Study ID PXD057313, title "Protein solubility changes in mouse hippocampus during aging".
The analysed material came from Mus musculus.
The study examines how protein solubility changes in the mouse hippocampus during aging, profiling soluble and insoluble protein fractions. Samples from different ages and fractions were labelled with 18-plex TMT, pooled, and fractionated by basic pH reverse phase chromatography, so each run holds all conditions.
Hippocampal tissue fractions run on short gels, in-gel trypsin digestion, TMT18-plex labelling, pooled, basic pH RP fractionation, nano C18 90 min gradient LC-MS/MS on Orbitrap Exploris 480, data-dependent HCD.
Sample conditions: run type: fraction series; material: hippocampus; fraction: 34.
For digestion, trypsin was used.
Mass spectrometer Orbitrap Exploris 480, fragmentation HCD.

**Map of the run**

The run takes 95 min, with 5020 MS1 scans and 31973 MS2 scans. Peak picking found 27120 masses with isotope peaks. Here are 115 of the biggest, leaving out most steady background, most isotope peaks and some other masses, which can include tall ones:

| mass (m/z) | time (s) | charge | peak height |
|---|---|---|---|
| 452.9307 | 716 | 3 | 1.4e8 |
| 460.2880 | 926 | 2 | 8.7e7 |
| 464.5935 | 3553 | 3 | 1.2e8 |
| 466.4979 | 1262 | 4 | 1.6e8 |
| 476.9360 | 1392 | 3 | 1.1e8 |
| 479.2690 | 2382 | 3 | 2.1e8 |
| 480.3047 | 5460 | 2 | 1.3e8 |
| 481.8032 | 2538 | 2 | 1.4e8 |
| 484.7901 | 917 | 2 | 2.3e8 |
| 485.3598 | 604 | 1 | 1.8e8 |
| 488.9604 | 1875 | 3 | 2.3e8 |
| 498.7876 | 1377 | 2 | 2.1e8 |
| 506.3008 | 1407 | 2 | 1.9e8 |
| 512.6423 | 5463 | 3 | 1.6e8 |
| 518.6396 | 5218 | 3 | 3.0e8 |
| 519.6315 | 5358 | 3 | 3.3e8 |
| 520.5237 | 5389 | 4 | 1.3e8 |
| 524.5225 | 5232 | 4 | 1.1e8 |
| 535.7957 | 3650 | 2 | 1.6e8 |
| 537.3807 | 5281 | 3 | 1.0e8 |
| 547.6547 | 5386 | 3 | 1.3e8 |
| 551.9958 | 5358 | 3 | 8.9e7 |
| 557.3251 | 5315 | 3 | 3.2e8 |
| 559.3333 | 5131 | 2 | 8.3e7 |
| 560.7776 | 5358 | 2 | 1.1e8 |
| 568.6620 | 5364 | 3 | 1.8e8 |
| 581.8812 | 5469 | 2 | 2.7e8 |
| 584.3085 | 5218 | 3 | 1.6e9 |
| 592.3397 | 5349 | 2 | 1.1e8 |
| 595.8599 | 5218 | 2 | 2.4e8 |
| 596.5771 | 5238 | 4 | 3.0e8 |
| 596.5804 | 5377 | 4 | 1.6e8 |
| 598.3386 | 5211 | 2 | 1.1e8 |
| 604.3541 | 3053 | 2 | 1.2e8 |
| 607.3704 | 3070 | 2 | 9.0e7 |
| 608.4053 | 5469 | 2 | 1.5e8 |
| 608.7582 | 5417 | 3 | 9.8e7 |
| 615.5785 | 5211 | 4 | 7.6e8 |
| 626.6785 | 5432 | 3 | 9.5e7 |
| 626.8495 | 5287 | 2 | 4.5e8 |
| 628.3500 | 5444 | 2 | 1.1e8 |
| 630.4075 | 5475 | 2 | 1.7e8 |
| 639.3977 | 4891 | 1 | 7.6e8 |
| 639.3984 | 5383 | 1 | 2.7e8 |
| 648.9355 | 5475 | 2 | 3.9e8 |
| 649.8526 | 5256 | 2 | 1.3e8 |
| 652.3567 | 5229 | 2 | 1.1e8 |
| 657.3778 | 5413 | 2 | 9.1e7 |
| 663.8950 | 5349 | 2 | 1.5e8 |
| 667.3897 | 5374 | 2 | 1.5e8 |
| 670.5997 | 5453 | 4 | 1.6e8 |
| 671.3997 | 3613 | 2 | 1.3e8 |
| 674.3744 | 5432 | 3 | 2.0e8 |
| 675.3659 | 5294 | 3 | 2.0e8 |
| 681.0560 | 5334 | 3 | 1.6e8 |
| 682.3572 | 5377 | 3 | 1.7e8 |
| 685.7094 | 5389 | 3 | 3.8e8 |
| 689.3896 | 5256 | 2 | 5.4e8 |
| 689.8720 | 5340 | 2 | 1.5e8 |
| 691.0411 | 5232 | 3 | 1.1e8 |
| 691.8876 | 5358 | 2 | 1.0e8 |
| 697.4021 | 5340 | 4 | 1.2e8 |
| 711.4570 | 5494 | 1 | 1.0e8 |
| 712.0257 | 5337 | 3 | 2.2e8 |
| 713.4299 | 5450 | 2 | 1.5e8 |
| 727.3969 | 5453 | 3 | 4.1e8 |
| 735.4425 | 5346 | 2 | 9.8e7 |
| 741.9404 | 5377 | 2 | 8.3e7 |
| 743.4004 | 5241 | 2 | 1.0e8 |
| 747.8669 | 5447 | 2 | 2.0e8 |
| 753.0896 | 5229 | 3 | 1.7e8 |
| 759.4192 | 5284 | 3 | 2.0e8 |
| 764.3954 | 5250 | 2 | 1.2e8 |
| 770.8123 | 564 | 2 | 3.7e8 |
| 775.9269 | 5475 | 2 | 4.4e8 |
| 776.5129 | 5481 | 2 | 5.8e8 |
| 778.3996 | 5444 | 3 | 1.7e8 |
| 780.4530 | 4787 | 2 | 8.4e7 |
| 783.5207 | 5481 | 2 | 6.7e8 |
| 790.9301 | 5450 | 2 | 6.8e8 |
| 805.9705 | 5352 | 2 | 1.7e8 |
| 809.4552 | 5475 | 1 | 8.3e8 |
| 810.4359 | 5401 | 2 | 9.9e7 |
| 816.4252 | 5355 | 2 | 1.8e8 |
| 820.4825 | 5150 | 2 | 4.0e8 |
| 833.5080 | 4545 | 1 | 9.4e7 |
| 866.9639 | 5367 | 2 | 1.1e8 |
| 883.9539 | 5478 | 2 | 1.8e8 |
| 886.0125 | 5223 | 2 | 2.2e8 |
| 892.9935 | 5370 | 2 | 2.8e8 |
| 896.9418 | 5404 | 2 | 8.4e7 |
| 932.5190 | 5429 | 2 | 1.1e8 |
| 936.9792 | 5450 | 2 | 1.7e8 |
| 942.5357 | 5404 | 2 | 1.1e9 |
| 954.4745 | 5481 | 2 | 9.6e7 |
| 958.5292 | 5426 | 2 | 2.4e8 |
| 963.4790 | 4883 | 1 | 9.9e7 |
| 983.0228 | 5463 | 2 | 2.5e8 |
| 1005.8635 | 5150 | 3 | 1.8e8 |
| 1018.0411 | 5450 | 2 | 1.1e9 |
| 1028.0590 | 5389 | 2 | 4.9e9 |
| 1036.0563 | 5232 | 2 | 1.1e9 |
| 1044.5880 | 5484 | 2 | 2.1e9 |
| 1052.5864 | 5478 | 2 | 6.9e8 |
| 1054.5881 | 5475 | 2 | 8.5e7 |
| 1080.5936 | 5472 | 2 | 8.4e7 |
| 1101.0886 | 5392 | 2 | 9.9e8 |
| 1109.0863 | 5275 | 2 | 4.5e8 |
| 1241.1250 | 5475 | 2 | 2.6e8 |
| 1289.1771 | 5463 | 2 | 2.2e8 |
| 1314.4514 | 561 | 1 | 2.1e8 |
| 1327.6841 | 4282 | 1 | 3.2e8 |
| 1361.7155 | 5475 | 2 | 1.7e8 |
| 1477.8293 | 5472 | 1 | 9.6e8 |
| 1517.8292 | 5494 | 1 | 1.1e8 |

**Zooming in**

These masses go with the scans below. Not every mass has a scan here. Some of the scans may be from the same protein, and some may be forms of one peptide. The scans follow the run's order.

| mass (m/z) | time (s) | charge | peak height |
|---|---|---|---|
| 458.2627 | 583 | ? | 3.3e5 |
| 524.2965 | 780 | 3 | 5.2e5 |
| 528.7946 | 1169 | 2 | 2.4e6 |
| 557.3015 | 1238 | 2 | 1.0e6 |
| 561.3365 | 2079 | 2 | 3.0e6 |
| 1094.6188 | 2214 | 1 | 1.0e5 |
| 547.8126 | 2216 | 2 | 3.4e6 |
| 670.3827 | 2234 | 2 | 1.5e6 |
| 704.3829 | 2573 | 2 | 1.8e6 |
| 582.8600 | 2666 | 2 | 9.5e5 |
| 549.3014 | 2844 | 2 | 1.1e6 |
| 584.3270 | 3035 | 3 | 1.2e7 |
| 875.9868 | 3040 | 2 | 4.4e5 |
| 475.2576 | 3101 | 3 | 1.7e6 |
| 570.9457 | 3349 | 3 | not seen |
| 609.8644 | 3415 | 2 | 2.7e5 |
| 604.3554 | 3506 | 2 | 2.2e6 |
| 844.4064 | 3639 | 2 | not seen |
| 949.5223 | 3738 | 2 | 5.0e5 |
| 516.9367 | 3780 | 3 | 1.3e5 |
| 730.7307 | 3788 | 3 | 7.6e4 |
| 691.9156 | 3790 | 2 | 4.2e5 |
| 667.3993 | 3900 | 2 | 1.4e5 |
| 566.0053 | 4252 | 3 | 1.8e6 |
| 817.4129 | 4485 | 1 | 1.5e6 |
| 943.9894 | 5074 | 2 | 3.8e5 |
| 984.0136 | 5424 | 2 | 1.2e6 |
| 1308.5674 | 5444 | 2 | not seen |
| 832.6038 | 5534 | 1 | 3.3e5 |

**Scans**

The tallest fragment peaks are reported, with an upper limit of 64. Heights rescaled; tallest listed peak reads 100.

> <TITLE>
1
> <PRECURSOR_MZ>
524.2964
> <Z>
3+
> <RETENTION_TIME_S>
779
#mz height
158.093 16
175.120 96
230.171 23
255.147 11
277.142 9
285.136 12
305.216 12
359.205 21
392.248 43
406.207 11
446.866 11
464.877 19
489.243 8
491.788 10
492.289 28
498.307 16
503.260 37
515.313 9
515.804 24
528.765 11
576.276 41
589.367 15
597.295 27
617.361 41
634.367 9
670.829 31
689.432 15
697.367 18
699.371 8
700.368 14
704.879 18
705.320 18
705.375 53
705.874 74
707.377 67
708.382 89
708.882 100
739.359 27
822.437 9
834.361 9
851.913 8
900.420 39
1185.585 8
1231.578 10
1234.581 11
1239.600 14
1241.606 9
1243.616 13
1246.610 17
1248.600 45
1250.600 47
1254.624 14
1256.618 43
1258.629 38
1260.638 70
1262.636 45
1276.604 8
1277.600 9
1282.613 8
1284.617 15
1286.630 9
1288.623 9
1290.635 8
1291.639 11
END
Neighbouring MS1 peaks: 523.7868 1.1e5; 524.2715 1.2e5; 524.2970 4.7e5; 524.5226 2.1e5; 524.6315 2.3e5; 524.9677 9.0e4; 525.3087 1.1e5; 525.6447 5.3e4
Fragment assignments: 175.12 (y1), 489.24 (y4), 576.28 (y5), 705.32 (y6), 834.36 (y7), 498.31 (b3(2+)), 634.37 (b6(2+)), 158.09 (y1-NH3), 305.22 (tag ion)
Suggested sequence: [TMTpro]-K[TMTpro]EESGQER
Chance of being right: 90%

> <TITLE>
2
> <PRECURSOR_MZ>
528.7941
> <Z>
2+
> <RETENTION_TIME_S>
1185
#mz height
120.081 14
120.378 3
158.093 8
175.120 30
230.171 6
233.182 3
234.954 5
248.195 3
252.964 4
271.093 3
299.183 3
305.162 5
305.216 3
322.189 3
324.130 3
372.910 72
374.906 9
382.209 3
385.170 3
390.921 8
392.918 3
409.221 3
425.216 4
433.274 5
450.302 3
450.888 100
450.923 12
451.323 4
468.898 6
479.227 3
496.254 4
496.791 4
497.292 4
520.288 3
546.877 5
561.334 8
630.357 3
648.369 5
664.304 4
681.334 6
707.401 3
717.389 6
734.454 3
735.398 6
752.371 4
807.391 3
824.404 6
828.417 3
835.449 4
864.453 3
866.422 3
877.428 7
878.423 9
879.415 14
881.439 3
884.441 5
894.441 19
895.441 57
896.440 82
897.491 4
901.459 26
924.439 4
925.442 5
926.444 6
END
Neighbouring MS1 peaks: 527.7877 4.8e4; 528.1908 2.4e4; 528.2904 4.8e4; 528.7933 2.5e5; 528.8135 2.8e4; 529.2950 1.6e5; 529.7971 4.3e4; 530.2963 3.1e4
Fragment assignments: 175.12 (y1), 322.19 (y2), 409.22 (y3), 496.25 (y4), 681.33 (y6), 433.27 (b2), 561.33 (b3), 648.37 (b4), 735.40 (b5), 158.09 (y1-NH3), 305.16 (y2-NH3), 479.23 (y4-NH3), 664.30 (y6-NH3), 630.36 (b4-H2O), 717.39 (b5-H2O), 864.45 (b6-H2O), 707.40 (a5), 120.08 (immonium F), 305.22 (tag ion)
Suggested sequence: [TMTpro]-AGQSSFR
Chance of being right: 99%

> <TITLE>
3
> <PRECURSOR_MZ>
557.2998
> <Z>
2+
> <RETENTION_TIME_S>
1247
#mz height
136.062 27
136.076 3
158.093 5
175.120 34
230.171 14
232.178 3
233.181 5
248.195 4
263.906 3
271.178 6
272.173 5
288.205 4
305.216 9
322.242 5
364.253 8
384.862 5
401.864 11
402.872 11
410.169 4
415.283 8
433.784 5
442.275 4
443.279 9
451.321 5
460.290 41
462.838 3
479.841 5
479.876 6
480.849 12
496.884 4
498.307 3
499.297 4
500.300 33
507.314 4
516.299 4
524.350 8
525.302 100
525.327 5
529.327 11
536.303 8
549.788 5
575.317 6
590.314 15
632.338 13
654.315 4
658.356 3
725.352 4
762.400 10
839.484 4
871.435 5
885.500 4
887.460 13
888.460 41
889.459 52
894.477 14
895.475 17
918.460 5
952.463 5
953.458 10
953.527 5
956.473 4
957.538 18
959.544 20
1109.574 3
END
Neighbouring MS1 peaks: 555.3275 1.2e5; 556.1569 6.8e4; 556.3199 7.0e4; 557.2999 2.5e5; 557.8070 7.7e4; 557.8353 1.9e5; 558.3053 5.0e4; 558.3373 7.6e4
Fragment assignments: 175.12 (y1), 288.21 (y2), 460.29 (y4), 575.32 (y5), 654.32 (b3), 725.35 (b4), 158.09 (y1-NH3), 271.18 (y2-NH3), 442.28 (y4-H2O), 658.36 (y6-CH4SO), 590.31 (b3-CH4SO), 762.40 (b5-CH4SO), 364.25 (a1), 525.30 (precursor-CH4SO(2+)), 305.22 (tag ion)
Suggested sequence: [TMTpro]-SM[Oxidation]DATLR
Chance of being right: 99%

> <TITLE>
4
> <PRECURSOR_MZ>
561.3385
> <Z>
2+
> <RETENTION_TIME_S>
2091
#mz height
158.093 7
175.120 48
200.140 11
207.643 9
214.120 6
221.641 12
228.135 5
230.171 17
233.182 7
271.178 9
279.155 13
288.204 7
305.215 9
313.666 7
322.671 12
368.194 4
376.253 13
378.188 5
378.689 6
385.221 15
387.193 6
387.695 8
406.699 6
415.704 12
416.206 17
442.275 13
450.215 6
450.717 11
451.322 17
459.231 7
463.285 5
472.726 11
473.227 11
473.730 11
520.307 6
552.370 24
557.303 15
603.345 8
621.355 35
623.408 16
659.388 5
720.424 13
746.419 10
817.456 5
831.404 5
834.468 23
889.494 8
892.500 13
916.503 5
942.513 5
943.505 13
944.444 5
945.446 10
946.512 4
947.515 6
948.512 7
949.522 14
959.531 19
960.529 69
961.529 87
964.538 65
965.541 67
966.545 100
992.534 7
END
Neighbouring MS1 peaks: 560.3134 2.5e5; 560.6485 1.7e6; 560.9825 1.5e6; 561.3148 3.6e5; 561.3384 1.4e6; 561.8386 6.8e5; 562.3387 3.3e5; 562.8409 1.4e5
Fragment assignments: 175.12 (y1), 288.20 (y2), 659.39 (y6), 746.42 (y7), 376.25 (b1), 463.29 (b2), 520.31 (b3), 621.36 (b4), 720.42 (b5), 834.47 (b6), 158.09 (y1-NH3), 271.18 (y2-NH3), 385.22 (y3-NH3), 603.35 (b4-H2O), 305.22 (tag ion)
Suggested sequence: [TMTpro]-ASGTVNIR
Chance of being right: 99%

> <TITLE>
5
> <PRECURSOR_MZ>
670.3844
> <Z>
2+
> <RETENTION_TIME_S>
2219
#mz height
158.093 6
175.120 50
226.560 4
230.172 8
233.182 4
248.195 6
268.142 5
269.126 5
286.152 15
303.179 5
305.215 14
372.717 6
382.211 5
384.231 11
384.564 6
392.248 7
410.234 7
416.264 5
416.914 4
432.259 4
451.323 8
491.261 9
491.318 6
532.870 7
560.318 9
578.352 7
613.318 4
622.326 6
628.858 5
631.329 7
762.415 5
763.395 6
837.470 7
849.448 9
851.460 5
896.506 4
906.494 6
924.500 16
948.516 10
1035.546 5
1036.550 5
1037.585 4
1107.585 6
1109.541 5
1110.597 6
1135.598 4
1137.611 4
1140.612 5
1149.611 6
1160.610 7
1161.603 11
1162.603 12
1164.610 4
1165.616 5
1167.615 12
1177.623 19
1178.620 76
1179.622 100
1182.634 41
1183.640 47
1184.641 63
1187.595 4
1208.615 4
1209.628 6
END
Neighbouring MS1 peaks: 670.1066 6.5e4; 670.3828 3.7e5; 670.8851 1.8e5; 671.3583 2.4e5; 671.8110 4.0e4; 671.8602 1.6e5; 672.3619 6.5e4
Fragment assignments: 175.12 (y1), 303.18 (y2), 416.26 (y3), 560.32 (y5), 762.42 (y7), 849.45 (y8), 948.52 (y9), 392.25 (b1), 491.32 (b2), 578.35 (b3), 837.47 (b6), 924.50 (b7), 1037.59 (b8), 158.09 (y1-NH3), 286.15 (y2-NH3), 906.49 (b7-H2O), 896.51 (a7), 305.22 (tag ion)
Suggested sequence: [TMTpro]-SVSTTGSLQR
Chance of being right: 99%

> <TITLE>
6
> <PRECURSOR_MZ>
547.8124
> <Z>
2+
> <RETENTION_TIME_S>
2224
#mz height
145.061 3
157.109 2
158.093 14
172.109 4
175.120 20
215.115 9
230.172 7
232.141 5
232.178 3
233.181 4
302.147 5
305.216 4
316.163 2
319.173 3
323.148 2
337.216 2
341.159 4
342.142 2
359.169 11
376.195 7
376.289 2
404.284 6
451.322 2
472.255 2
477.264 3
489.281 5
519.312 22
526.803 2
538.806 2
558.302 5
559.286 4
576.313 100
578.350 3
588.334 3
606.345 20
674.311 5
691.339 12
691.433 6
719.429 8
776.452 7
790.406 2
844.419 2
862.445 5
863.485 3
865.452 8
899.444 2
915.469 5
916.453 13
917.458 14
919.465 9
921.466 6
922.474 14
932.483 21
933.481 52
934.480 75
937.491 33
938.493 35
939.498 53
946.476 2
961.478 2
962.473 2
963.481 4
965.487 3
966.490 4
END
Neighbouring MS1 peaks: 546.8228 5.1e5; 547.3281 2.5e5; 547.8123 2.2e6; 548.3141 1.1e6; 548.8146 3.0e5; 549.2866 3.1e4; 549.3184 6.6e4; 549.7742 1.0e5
Fragment assignments: 175.12 (y1), 232.14 (y2), 319.17 (y3), 376.20 (y4), 489.28 (y5), 576.31 (y6), 691.34 (y7), 404.28 (b1), 519.31 (b2), 606.35 (b3), 719.43 (b4), 776.45 (b5), 863.49 (b6), 157.11 (y1-H2O), 158.09 (y1-NH3), 215.12 (y2-NH3), 302.15 (y3-NH3), 359.17 (y4-NH3), 472.26 (y5-NH3), 558.30 (y6-H2O), 559.29 (y6-NH3), 674.31 (y7-NH3), 588.33 (b3-H2O), 376.29 (a1), 578.35 (a3), 691.43 (a4), 538.81 (precursor-H2O(2+)), 145.06 (internal-GS), 305.22 (tag ion)
Suggested sequence: [TMTpro]-VDSIGSGR
Chance of being right: 99%

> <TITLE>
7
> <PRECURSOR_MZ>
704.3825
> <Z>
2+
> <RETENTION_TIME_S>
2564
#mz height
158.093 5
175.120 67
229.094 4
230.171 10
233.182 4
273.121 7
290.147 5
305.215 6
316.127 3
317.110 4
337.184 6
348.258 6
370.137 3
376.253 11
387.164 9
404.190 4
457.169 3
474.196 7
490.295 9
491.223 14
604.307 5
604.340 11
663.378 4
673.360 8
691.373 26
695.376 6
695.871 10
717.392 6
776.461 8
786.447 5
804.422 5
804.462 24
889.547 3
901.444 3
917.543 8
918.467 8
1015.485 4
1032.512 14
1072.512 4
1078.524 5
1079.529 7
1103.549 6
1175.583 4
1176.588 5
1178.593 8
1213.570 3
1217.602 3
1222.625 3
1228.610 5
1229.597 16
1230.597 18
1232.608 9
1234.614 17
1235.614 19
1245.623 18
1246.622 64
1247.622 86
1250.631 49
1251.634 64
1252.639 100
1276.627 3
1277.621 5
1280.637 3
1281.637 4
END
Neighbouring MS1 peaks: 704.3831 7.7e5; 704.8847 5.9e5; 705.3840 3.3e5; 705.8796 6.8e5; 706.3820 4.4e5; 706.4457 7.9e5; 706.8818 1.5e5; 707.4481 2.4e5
Fragment assignments: 175.12 (y1), 290.15 (y2), 404.19 (y3), 491.22 (y4), 604.31 (y5), 717.39 (y6), 804.42 (y7), 918.47 (y8), 1032.51 (y9), 376.25 (b1), 490.30 (b2), 604.34 (b3), 691.37 (b4), 804.46 (b5), 917.54 (b6), 158.09 (y1-NH3), 273.12 (y2-NH3), 387.16 (y3-NH3), 474.20 (y4-NH3), 901.44 (y8-NH3), 1015.49 (y9-NH3), 673.36 (b4-H2O), 786.45 (b5-H2O), 348.26 (a1), 663.38 (a4), 776.46 (a5), 889.55 (a6), 695.38 (precursor-H2O(2+)), 695.87 (precursor-NH3(2+)), 316.13 (internal-NNS), 317.11 (internal-SND), 305.22 (tag ion)
Suggested sequence: [TMTpro]-ANNSLISNDR
Chance of being right: 99%

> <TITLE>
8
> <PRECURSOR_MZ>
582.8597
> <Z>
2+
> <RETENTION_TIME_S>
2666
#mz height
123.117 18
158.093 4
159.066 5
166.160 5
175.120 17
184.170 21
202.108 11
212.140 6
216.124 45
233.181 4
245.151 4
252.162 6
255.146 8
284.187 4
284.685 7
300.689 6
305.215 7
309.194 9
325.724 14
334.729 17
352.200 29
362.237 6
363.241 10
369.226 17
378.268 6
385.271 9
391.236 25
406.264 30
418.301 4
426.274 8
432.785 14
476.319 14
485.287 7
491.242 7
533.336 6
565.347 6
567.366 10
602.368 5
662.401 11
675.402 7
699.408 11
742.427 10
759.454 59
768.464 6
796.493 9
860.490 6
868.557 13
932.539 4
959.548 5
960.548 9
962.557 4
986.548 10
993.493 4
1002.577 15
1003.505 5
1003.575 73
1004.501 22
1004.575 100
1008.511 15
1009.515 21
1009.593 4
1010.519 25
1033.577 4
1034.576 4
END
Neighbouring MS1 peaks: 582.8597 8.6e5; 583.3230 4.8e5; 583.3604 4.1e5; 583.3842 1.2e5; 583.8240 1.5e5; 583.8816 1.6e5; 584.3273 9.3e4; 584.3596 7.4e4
Fragment assignments: 175.12 (y1), 369.23 (y3), 565.35 (y5), 662.40 (y6), 759.45 (y7), 406.26 (b1), 796.49 (b5), 158.09 (y1-NH3), 255.15 (y2-NH3), 352.20 (y3-NH3), 742.43 (y7-NH3), 378.27 (a1), 391.24 (internal-PPPV), 305.22 (tag ion)
Suggested sequence: [TMTpro]-TPPPVPPR
Chance of being right: 99%

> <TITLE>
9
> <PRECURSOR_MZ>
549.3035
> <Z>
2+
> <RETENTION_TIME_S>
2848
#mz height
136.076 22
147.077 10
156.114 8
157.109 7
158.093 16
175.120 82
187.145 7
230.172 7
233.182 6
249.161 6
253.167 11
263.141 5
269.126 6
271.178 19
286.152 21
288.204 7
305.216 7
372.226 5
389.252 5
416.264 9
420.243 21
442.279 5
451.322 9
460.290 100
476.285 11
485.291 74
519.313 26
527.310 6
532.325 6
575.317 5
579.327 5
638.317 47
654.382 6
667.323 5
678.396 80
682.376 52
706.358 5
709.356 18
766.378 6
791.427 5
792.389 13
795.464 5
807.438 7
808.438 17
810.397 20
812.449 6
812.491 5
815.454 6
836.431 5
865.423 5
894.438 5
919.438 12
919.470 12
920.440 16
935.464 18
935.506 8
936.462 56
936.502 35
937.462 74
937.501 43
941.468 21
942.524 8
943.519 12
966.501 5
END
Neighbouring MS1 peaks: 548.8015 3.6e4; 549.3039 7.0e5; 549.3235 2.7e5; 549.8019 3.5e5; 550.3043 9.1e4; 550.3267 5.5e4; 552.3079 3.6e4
Relative to scan 3, the neutral mass is about 15.99 Da lighter. Recurring here: scan 3's y1, y2, y4 and y5. Moved by the same mass: that scan's b3 to 638.32, b4 to 709.36.
Fragment assignments: 175.12 (y1), 288.20 (y2), 389.25 (y3), 460.29 (y4), 575.32 (y5), 706.36 (y6), 638.32 (b3), 709.36 (b4), 810.40 (b5), 157.11 (y1-H2O), 158.09 (y1-NH3), 271.18 (y2-NH3), 372.23 (y3-NH3), 442.28 (y4-H2O), 792.39 (b5-H2O), 305.22 (tag ion)
Suggested sequence: [TMTpro]-SMDATLR
Chance of being right: 99%

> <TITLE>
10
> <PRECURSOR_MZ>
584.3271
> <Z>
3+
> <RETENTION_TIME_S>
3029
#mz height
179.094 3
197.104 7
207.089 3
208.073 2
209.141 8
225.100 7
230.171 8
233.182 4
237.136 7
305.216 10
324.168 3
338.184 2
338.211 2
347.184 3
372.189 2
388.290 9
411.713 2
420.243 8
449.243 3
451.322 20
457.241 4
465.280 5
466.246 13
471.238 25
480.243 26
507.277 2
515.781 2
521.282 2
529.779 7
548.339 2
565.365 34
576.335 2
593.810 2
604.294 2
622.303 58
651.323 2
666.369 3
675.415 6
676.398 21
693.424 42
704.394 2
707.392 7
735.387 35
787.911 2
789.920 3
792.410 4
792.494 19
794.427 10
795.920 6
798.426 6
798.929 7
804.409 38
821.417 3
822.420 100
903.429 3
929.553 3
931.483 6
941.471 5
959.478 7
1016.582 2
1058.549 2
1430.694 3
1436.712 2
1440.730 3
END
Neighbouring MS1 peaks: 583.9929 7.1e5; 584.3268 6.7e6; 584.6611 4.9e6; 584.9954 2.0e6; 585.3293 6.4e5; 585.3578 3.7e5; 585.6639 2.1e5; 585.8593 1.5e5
Fragment assignments: 451.32 (y1), 565.37 (y2), 693.42 (y3), 792.49 (y4), 929.55 (y5), 465.28 (y5(2+)), 1016.58 (y6), 666.37 (y9(2+)), 420.24 (b1), 507.28 (b2), 622.30 (b3), 735.39 (b4), 822.42 (b5), 959.48 (b6), 480.24 (b6(2+)), 1058.55 (b7), 529.78 (b7(2+)), 593.81 (b8(2+)), 548.34 (y2-NH3), 675.42 (y3-H2O), 676.40 (y3-NH3), 604.29 (b3-H2O), 804.41 (b5-H2O), 941.47 (b6-H2O), 471.24 (b6-H2O(2+)), 707.39 (a4), 794.43 (a5), 931.48 (a6), 197.10 (internal-SH-CO), 207.09 (internal-SH-H2O), 209.14 (internal-HV-CO), 225.10 (internal-SH), 237.14 (internal-HV), 324.17 (internal-SHV), 338.18 (internal-LSH), 305.22 (tag ion)
Suggested sequence: [TMTpro]-DSDLSHVQNK[TMTpro]
Chance of being right: 99%

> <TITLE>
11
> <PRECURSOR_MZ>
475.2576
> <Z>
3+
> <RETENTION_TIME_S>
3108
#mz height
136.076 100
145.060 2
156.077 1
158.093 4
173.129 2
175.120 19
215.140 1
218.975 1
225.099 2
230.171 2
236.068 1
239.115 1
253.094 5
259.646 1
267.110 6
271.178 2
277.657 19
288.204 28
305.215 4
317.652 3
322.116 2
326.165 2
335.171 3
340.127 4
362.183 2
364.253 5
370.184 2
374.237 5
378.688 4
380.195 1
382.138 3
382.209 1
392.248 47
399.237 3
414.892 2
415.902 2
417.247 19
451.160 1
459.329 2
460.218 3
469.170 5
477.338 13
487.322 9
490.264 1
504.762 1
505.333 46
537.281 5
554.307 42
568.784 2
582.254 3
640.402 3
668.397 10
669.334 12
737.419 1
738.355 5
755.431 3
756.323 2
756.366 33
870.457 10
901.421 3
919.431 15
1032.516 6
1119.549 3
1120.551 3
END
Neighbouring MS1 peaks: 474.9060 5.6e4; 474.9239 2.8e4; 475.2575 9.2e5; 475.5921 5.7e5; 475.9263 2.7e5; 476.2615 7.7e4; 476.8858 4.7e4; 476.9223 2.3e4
Fragment assignments: 175.12 (y1), 288.20 (y2), 417.25 (y3), 554.31 (y4), 277.66 (y4(2+)), 669.33 (y5), 335.17 (y5(2+)), 756.37 (y6), 378.69 (y6(2+)), 919.43 (y7), 460.22 (y7(2+)), 1032.52 (y8), 392.25 (b1), 505.33 (b2), 668.40 (b3), 755.43 (b4), 870.46 (b5), 568.78 (b7(2+)), 158.09 (y1-NH3), 271.18 (y2-NH3), 399.24 (y3-H2O), 537.28 (y4-NH3), 326.17 (y5-H2O(2+)), 738.36 (y6-H2O), 901.42 (y7-H2O), 487.32 (b2-H2O), 737.42 (b4-H2O), 364.25 (a1), 477.34 (a2), 640.40 (a3), 225.10 (internal-DH-CO), 239.12 (internal-HE-CO), 253.09 (internal-DH), 267.11 (internal-HE), 322.12 (internal-SDH-H2O), 340.13 (internal-SDH), 362.18 (internal-HEL-H2O), 380.20 (internal-HEL), 382.14 (internal-DHE), 469.17 (internal-SDHE), 136.08 (immonium Y), 305.22 (tag ion)
Suggested sequence: [TMTpro]-SLYSDHELR
Chance of being right: 99%

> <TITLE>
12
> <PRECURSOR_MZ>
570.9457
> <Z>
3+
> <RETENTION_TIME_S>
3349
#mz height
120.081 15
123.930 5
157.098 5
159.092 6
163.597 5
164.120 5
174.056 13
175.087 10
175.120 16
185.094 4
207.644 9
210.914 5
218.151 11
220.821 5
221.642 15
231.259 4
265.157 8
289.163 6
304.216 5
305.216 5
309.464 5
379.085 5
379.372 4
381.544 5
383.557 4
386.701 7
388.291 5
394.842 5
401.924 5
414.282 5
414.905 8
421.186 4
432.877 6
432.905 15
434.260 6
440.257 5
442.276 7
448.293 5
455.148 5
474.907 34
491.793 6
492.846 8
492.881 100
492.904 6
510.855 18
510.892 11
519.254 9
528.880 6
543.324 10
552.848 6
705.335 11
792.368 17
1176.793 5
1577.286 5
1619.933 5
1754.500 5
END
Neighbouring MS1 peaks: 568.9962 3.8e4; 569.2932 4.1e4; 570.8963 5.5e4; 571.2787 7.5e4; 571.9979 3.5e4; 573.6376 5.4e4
Fragment assignments: 175.12 (y1), 289.16 (y2), 519.25 (y4), 705.34 (y5), 792.37 (y6), 442.28 (b1), 221.64 (b1(2+)), 265.16 (b2(2+)), 386.70 (b4(2+)), 414.28 (a1), 421.19 (internal-FSW), 120.08 (immonium F), 159.09 (immonium W), 305.22 (tag ion)
Suggested sequence: [TMTpro]-HSENFSWTENR
Chance of being right: 99%

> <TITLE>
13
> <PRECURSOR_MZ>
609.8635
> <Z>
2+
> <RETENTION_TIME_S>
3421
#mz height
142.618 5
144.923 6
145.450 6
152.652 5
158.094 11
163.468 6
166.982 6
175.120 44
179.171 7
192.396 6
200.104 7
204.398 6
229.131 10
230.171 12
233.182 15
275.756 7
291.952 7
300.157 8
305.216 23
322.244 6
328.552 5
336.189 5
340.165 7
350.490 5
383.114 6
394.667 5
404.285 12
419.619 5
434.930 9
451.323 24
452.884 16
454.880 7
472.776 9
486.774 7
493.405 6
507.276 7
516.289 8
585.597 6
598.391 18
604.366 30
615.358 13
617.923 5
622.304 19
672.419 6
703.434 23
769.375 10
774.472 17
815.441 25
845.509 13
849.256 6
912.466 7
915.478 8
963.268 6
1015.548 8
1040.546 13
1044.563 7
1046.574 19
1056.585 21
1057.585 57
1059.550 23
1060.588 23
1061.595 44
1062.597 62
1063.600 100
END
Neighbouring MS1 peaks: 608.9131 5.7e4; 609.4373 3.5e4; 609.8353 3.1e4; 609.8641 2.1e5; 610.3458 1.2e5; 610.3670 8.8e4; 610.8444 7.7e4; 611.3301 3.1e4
Fragment assignments: 175.12 (y1), 516.29 (y5), 615.36 (y6), 815.44 (y8), 404.29 (b1), 604.37 (b3), 703.43 (b4), 774.47 (b5), 845.51 (b6), 158.09 (y1-NH3), 229.13 (y2-NH3), 300.16 (internal-AEV), 305.22 (tag ion)
Suggested sequence: [TMTpro]-VAEVAAQAR
Chance of being right: 99%

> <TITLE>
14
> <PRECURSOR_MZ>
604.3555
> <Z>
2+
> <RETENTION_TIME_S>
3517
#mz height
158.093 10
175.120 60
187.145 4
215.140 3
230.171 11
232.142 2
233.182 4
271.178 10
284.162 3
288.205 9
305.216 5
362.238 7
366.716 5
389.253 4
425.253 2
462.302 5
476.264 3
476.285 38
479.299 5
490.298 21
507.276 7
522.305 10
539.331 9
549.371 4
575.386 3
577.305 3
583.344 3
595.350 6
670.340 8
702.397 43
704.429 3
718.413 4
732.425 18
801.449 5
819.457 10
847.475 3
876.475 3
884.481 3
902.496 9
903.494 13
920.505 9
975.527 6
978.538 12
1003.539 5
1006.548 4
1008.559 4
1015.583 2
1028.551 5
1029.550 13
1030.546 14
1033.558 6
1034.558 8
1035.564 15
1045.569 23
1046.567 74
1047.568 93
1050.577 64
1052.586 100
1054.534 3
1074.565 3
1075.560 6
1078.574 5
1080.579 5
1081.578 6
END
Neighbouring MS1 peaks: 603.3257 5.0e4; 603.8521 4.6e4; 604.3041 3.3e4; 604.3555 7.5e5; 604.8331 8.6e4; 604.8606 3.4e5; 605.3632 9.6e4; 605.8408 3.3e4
Fragment assignments: 175.12 (y1), 288.21 (y2), 389.25 (y3), 476.29 (y4), 718.41 (y6), 362.24 (b1), 490.30 (b2), 732.43 (b4), 819.46 (b5), 920.51 (b6), 158.09 (y1-NH3), 271.18 (y2-NH3), 801.45 (b5-H2O), 902.50 (b6-H2O), 1015.58 (b7-H2O), 462.30 (a2), 575.39 (a3), 704.43 (a4), 595.35 (precursor-H2O(2+)), 305.22 (tag ion)
Suggested sequence: [TMTpro]-GQLESTLR
Chance of being right: 99%

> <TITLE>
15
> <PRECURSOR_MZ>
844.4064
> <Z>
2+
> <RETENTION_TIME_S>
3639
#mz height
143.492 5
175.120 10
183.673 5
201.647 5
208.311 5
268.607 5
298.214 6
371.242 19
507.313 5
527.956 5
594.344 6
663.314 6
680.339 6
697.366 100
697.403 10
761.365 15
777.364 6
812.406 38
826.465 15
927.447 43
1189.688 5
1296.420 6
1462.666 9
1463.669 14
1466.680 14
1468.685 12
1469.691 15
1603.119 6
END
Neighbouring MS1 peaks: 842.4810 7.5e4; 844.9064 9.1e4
Fragment assignments: 175.12 (y1), 761.37 (y6), 507.31 (b2), 594.34 (b3), 927.45 (b6), 371.24 (y3-CH4SO), 697.37 (y6-CH4SO), 812.41 (precursor-CH4SO(2+))
Suggested sequence: [TMTpro]-TTSSMDPNDM[Oxidation]LR
Chance of being right: 90%

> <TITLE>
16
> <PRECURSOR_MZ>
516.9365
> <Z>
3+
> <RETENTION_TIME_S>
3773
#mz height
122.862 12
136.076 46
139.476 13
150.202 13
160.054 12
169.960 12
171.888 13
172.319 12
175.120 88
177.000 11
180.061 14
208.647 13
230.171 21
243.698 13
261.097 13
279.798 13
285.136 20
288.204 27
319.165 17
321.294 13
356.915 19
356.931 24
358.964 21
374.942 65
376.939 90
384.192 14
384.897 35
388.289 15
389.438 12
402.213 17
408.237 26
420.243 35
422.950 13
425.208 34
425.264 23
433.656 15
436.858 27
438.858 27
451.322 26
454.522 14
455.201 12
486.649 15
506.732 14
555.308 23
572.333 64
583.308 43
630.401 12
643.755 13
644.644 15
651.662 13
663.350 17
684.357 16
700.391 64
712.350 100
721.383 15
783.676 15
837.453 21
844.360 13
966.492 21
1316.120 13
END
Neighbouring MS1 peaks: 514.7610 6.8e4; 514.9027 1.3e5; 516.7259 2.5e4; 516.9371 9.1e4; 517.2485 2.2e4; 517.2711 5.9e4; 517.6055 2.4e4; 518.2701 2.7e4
Fragment assignments: 175.12 (y1), 288.20 (y2), 425.26 (y3), 572.33 (y4), 700.39 (y5), 837.45 (y6), 966.49 (y7), 420.24 (b1), 583.31 (b2), 712.35 (b3), 425.21 (b4(2+)), 408.24 (y3-NH3), 555.31 (a2), 684.36 (a3), 285.14 (internal-FH), 136.08 (immonium Y)
Suggested sequence: [TMTpro]-DYEHQFHLR
Chance of being right: 99%

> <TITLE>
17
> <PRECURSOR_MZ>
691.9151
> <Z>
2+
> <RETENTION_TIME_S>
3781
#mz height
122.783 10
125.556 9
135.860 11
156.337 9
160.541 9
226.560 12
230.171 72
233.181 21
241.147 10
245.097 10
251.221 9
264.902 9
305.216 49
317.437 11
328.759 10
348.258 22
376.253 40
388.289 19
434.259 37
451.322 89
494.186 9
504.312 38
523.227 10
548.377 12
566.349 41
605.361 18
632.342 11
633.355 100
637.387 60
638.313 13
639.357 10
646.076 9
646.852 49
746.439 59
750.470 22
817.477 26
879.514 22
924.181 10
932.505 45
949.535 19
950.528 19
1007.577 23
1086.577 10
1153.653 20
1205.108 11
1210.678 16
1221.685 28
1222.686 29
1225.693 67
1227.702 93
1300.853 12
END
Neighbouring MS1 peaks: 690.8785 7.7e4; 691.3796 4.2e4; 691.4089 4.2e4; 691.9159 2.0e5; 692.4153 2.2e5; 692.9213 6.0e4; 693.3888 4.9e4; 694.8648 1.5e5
Fragment assignments: 451.32 (y1), 566.35 (y2), 637.39 (y3), 750.47 (y4), 879.51 (y5), 1007.58 (y6), 376.25 (b1), 504.31 (b2), 633.36 (b3), 746.44 (b4), 817.48 (b5), 932.51 (b6), 348.26 (a1), 605.36 (a3), 305.22 (tag ion)
Suggested sequence: [TMTpro]-AQEIADK[TMTpro]
Chance of being right: 99%

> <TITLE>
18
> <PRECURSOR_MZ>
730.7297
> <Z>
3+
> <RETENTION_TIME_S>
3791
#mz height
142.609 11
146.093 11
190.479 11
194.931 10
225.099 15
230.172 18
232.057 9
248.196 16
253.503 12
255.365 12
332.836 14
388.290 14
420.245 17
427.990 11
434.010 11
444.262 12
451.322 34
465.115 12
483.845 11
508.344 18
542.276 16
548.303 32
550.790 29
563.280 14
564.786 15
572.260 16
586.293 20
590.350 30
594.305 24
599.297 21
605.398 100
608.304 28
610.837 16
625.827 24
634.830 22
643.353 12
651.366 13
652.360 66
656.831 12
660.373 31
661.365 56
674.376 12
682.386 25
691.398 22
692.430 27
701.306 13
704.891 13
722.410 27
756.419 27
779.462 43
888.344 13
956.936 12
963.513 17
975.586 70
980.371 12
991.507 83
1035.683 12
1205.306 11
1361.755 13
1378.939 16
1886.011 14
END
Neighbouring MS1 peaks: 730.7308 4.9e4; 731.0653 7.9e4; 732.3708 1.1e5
Fragment assignments: 451.32 (y1), 508.34 (y2), 605.40 (y3), 692.43 (y4), 779.46 (y5), 975.59 (y7), 420.25 (b1), 590.35 (b3), 691.40 (b4), 991.51 (b7), 564.79 (b8(2+)), 608.30 (b9(2+)), 656.83 (b10(2+)), 599.30 (b9-H2O(2+)), 963.51 (a7)
Suggested sequence: [TMTpro]-DAVTEGNHSPVSSPGK[TMTpro]
Chance of being right: 99%

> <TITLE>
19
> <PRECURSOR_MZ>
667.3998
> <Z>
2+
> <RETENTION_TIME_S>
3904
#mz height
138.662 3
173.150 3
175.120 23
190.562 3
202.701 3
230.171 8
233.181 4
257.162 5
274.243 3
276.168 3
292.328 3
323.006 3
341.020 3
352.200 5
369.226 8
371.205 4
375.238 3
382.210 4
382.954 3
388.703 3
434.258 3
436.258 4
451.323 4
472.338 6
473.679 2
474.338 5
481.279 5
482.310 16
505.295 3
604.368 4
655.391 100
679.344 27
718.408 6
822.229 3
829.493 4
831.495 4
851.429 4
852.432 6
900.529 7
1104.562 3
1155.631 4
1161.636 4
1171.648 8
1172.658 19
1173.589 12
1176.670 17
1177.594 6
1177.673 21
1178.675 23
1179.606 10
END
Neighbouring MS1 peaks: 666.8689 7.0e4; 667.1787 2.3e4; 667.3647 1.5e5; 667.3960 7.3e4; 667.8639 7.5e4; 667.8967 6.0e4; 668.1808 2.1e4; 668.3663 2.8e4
Fragment assignments: 175.12 (y1), 375.24 (y3), 829.49 (y8), 900.53 (y9), 434.26 (b1), 505.30 (b2), 604.37 (b3), 718.41 (b5), 831.50 (b6), 257.16 (y2-NH3), 655.39 (y6-H2O)
Suggested sequence: [TMTpro]-EAVGGLQTVR
Chance of being right: 70%

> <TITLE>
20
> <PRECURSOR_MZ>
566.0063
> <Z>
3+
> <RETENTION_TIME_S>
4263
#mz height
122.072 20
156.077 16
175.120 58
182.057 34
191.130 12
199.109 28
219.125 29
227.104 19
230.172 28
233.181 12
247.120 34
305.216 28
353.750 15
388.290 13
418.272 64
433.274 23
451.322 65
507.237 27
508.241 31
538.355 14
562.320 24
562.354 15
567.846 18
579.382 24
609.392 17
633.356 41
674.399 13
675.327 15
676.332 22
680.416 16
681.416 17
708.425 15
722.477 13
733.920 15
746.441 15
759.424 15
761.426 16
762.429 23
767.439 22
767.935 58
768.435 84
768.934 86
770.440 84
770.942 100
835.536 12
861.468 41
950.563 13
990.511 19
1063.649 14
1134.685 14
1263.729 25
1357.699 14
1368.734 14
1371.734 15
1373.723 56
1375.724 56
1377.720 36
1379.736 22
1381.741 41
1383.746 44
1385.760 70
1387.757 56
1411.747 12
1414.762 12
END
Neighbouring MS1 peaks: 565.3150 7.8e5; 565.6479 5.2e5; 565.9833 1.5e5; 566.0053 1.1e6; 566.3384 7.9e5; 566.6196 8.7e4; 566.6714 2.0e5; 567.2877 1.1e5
Fragment assignments: 175.12 (y1), 353.75 (y3(2+)), 835.54 (y4), 418.27 (y4(2+)), 950.56 (y5), 1063.65 (y6), 1134.69 (y7), 567.85 (y7(2+)), 1263.73 (y8), 433.27 (b1), 562.32 (b2), 633.36 (b3), 746.44 (b4), 861.47 (b5), 990.51 (b6), 305.22 (tag ion)
Suggested sequence: [TMTpro]-QEAIDEVK[TMTpro]R
Chance of being right: 99%

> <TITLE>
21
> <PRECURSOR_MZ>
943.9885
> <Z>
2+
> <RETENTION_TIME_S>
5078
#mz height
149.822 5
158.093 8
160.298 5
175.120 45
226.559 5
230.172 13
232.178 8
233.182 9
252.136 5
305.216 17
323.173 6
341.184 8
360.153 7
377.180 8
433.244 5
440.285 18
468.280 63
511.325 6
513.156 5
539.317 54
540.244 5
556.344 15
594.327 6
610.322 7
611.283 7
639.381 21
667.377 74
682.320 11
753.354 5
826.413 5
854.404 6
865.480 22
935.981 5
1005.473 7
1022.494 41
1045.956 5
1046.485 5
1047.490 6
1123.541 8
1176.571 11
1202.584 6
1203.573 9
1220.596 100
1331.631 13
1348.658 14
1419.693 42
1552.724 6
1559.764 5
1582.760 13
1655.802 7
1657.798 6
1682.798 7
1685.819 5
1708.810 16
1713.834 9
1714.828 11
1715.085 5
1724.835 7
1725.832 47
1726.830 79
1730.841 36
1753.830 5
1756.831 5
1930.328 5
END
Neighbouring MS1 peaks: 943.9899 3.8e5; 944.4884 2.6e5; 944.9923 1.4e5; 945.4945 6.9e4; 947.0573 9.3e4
Fragment assignments: 175.12 (y1), 377.18 (y3), 540.24 (y4), 611.28 (y5), 682.32 (y6), 753.35 (y7), 854.40 (y8), 1022.49 (y10), 1123.54 (y11), 1220.60 (y12), 1348.66 (y13), 1419.69 (y14), 468.28 (b1), 539.32 (b2), 667.38 (b3), 865.48 (b5), 158.09 (y1-NH3), 360.15 (y3-NH3), 1005.47 (y10-NH3), 1202.58 (y12-H2O), 1203.57 (y12-NH3), 1331.63 (y13-NH3), 440.29 (a1), 511.33 (a2), 639.38 (a3), 341.18 (internal-PATA), 305.22 (tag ion)
Suggested sequence: [TMTpro]-YAQPTPATAAAYSDR
Chance of being right: 99%

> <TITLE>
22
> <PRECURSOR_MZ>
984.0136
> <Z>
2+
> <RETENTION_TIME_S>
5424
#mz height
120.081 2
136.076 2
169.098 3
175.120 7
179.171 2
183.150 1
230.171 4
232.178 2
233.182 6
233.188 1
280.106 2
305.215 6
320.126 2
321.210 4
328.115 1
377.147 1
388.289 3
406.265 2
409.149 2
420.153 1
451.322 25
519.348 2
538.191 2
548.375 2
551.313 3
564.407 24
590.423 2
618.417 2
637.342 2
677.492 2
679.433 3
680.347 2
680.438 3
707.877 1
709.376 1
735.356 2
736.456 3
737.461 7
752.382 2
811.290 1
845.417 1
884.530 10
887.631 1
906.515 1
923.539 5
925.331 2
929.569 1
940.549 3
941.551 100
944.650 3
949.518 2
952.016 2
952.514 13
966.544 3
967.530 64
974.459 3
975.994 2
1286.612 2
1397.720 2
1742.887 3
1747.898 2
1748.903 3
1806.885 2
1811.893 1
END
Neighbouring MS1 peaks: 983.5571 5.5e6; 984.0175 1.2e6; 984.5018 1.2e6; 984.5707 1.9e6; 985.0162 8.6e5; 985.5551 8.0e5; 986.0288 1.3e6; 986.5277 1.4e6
Fragment assignments: 175.12 (y1), 845.42 (y7), 974.46 (y8), 406.27 (b1), 519.35 (b2), 618.42 (b3), 929.57 (b6-CH4SO), 590.42 (a3), 952.02 (precursor-CH4SO(2+)), 305.22 (tag ion)
Suggested sequence: [TMTpro]-TLVM[Oxidation]LDEQGEQLDR
Chance of being right: 60%

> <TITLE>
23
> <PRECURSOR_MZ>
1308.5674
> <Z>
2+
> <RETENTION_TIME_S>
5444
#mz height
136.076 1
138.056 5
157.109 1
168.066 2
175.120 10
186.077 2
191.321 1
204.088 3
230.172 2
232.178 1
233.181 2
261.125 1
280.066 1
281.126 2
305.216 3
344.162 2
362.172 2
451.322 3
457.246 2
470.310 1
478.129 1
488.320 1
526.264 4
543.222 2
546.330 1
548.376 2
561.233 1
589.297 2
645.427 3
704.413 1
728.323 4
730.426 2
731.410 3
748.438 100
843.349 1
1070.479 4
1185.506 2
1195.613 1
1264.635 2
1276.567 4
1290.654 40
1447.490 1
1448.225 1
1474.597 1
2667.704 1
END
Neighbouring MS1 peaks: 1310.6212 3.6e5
Fragment assignments: 175.12 (y1), 526.26 (y4), 728.32 (y6), 843.35 (y7), 1070.48 (y9), 1185.51 (y10), 1474.60 (y13), 157.11 (y1-H2O), 1276.57 (precursor-CH4SO(2+)), 136.08 (immonium Y), 305.22 (tag ion)
Suggested sequence: [TMTpro]-SGM[Oxidation]SSWWSSDDNLDSDSTYR
Chance of being right: 90%

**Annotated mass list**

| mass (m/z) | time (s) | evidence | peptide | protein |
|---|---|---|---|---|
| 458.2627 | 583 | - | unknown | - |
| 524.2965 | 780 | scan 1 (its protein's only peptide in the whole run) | [TMTpro]-K[TMTpro]EESGQER | Pbxip1 (rests on one peptide) |
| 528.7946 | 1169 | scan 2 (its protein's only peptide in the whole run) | [TMTpro]-AGQSSFR | Pakap (rests on one peptide) |
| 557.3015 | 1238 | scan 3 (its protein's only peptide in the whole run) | [TMTpro]-SM[Oxidation]DATLR | Chmp1b2 (rests on one peptide) |
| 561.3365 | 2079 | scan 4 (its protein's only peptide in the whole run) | [TMTpro]-ASGTVNIR | Tars1 (rests on one peptide) |
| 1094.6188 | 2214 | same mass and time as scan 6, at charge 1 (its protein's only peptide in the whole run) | [TMTpro]-VDSIGSGR | Agap3 (rests on one peptide) |
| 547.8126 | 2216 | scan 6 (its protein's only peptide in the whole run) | [TMTpro]-VDSIGSGR | Agap3 (rests on one peptide) |
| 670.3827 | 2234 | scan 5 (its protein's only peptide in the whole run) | [TMTpro]-SVSTTGSLQR | Clasp1 (rests on one peptide) |
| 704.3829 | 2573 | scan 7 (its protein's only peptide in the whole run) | [TMTpro]-ANNSLISNDR | Nos1 (rests on one peptide) |
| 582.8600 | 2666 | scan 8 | [TMTpro]-TPPPVPPR | Dlgap2 (or a close relative) |
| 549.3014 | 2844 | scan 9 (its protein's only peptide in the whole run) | [TMTpro]-SMDATLR | Chmp1b2 (rests on one peptide) |
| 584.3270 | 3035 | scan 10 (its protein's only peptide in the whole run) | [TMTpro]-DSDLSHVQNK[TMTpro] | Syncrip (rests on one peptide) |
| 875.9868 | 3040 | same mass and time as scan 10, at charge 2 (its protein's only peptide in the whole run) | [TMTpro]-DSDLSHVQNK[TMTpro] | Syncrip (rests on one peptide) |
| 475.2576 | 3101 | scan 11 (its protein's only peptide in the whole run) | [TMTpro]-SLYSDHELR | Mrpl46 (rests on one peptide) |
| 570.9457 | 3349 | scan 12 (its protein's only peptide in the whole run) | [TMTpro]-HSENFSWTENR | Gpbp1 (rests on one peptide) |
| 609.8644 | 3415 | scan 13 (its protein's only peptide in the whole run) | [TMTpro]-VAEVAAQAR | Matn4 (rests on one peptide) |
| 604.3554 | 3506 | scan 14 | [TMTpro]-GQLESTLR | Rabep1 |
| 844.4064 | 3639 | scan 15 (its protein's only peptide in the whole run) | [TMTpro]-TTSSMDPNDM[Oxidation]LR | Mark1 (rests on one peptide) |
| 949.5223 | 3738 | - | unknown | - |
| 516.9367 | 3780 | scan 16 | [TMTpro]-DYEHQFHLR | Rabep1 |
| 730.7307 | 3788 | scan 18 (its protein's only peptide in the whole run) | [TMTpro]-DAVTEGNHSPVSSPGK[TMTpro] | Sphkap (rests on one peptide) |
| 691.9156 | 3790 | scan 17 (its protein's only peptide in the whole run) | [TMTpro]-AQEIADK[TMTpro] | Astn1 (rests on one peptide) |
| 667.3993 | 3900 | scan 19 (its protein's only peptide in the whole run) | [TMTpro]-EAVGGLQTVR (uncertain) | Tap2, if the peptide is right (rests on one peptide) |
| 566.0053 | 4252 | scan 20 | [TMTpro]-QEAIDEVK[TMTpro]R | Rabep1 |
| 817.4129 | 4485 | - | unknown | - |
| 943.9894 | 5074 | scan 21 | [TMTpro]-YAQPTPATAAAYSDR | Rbfox1 (or a close relative) |
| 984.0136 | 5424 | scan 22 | [TMTpro]-TLVM[Oxidation]LDEQGEQLDR (uncertain) | a variant or close relative of Snap25, if the peptide is right |
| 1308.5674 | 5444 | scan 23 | [TMTpro]-SGM[Oxidation]SSWWSSDDNLDSDSTYR | Dlgap2 |
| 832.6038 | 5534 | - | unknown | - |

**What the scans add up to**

- Scans 8 and 23: 2 peptides of Disks large-associated protein 2 (Dlgap2, Q8BJ42). These scans cover residues 294-313 and 616-623 of its 1059 residues. 1 of the peptides could also come from a close relative.
- Scans 14, 16 and 20: 3 peptides of Rab GTPase-binding effector protein 1 (Rabep1, O35551). These scans cover residues 100-108, 127-135 and 756-763 of its 862 residues.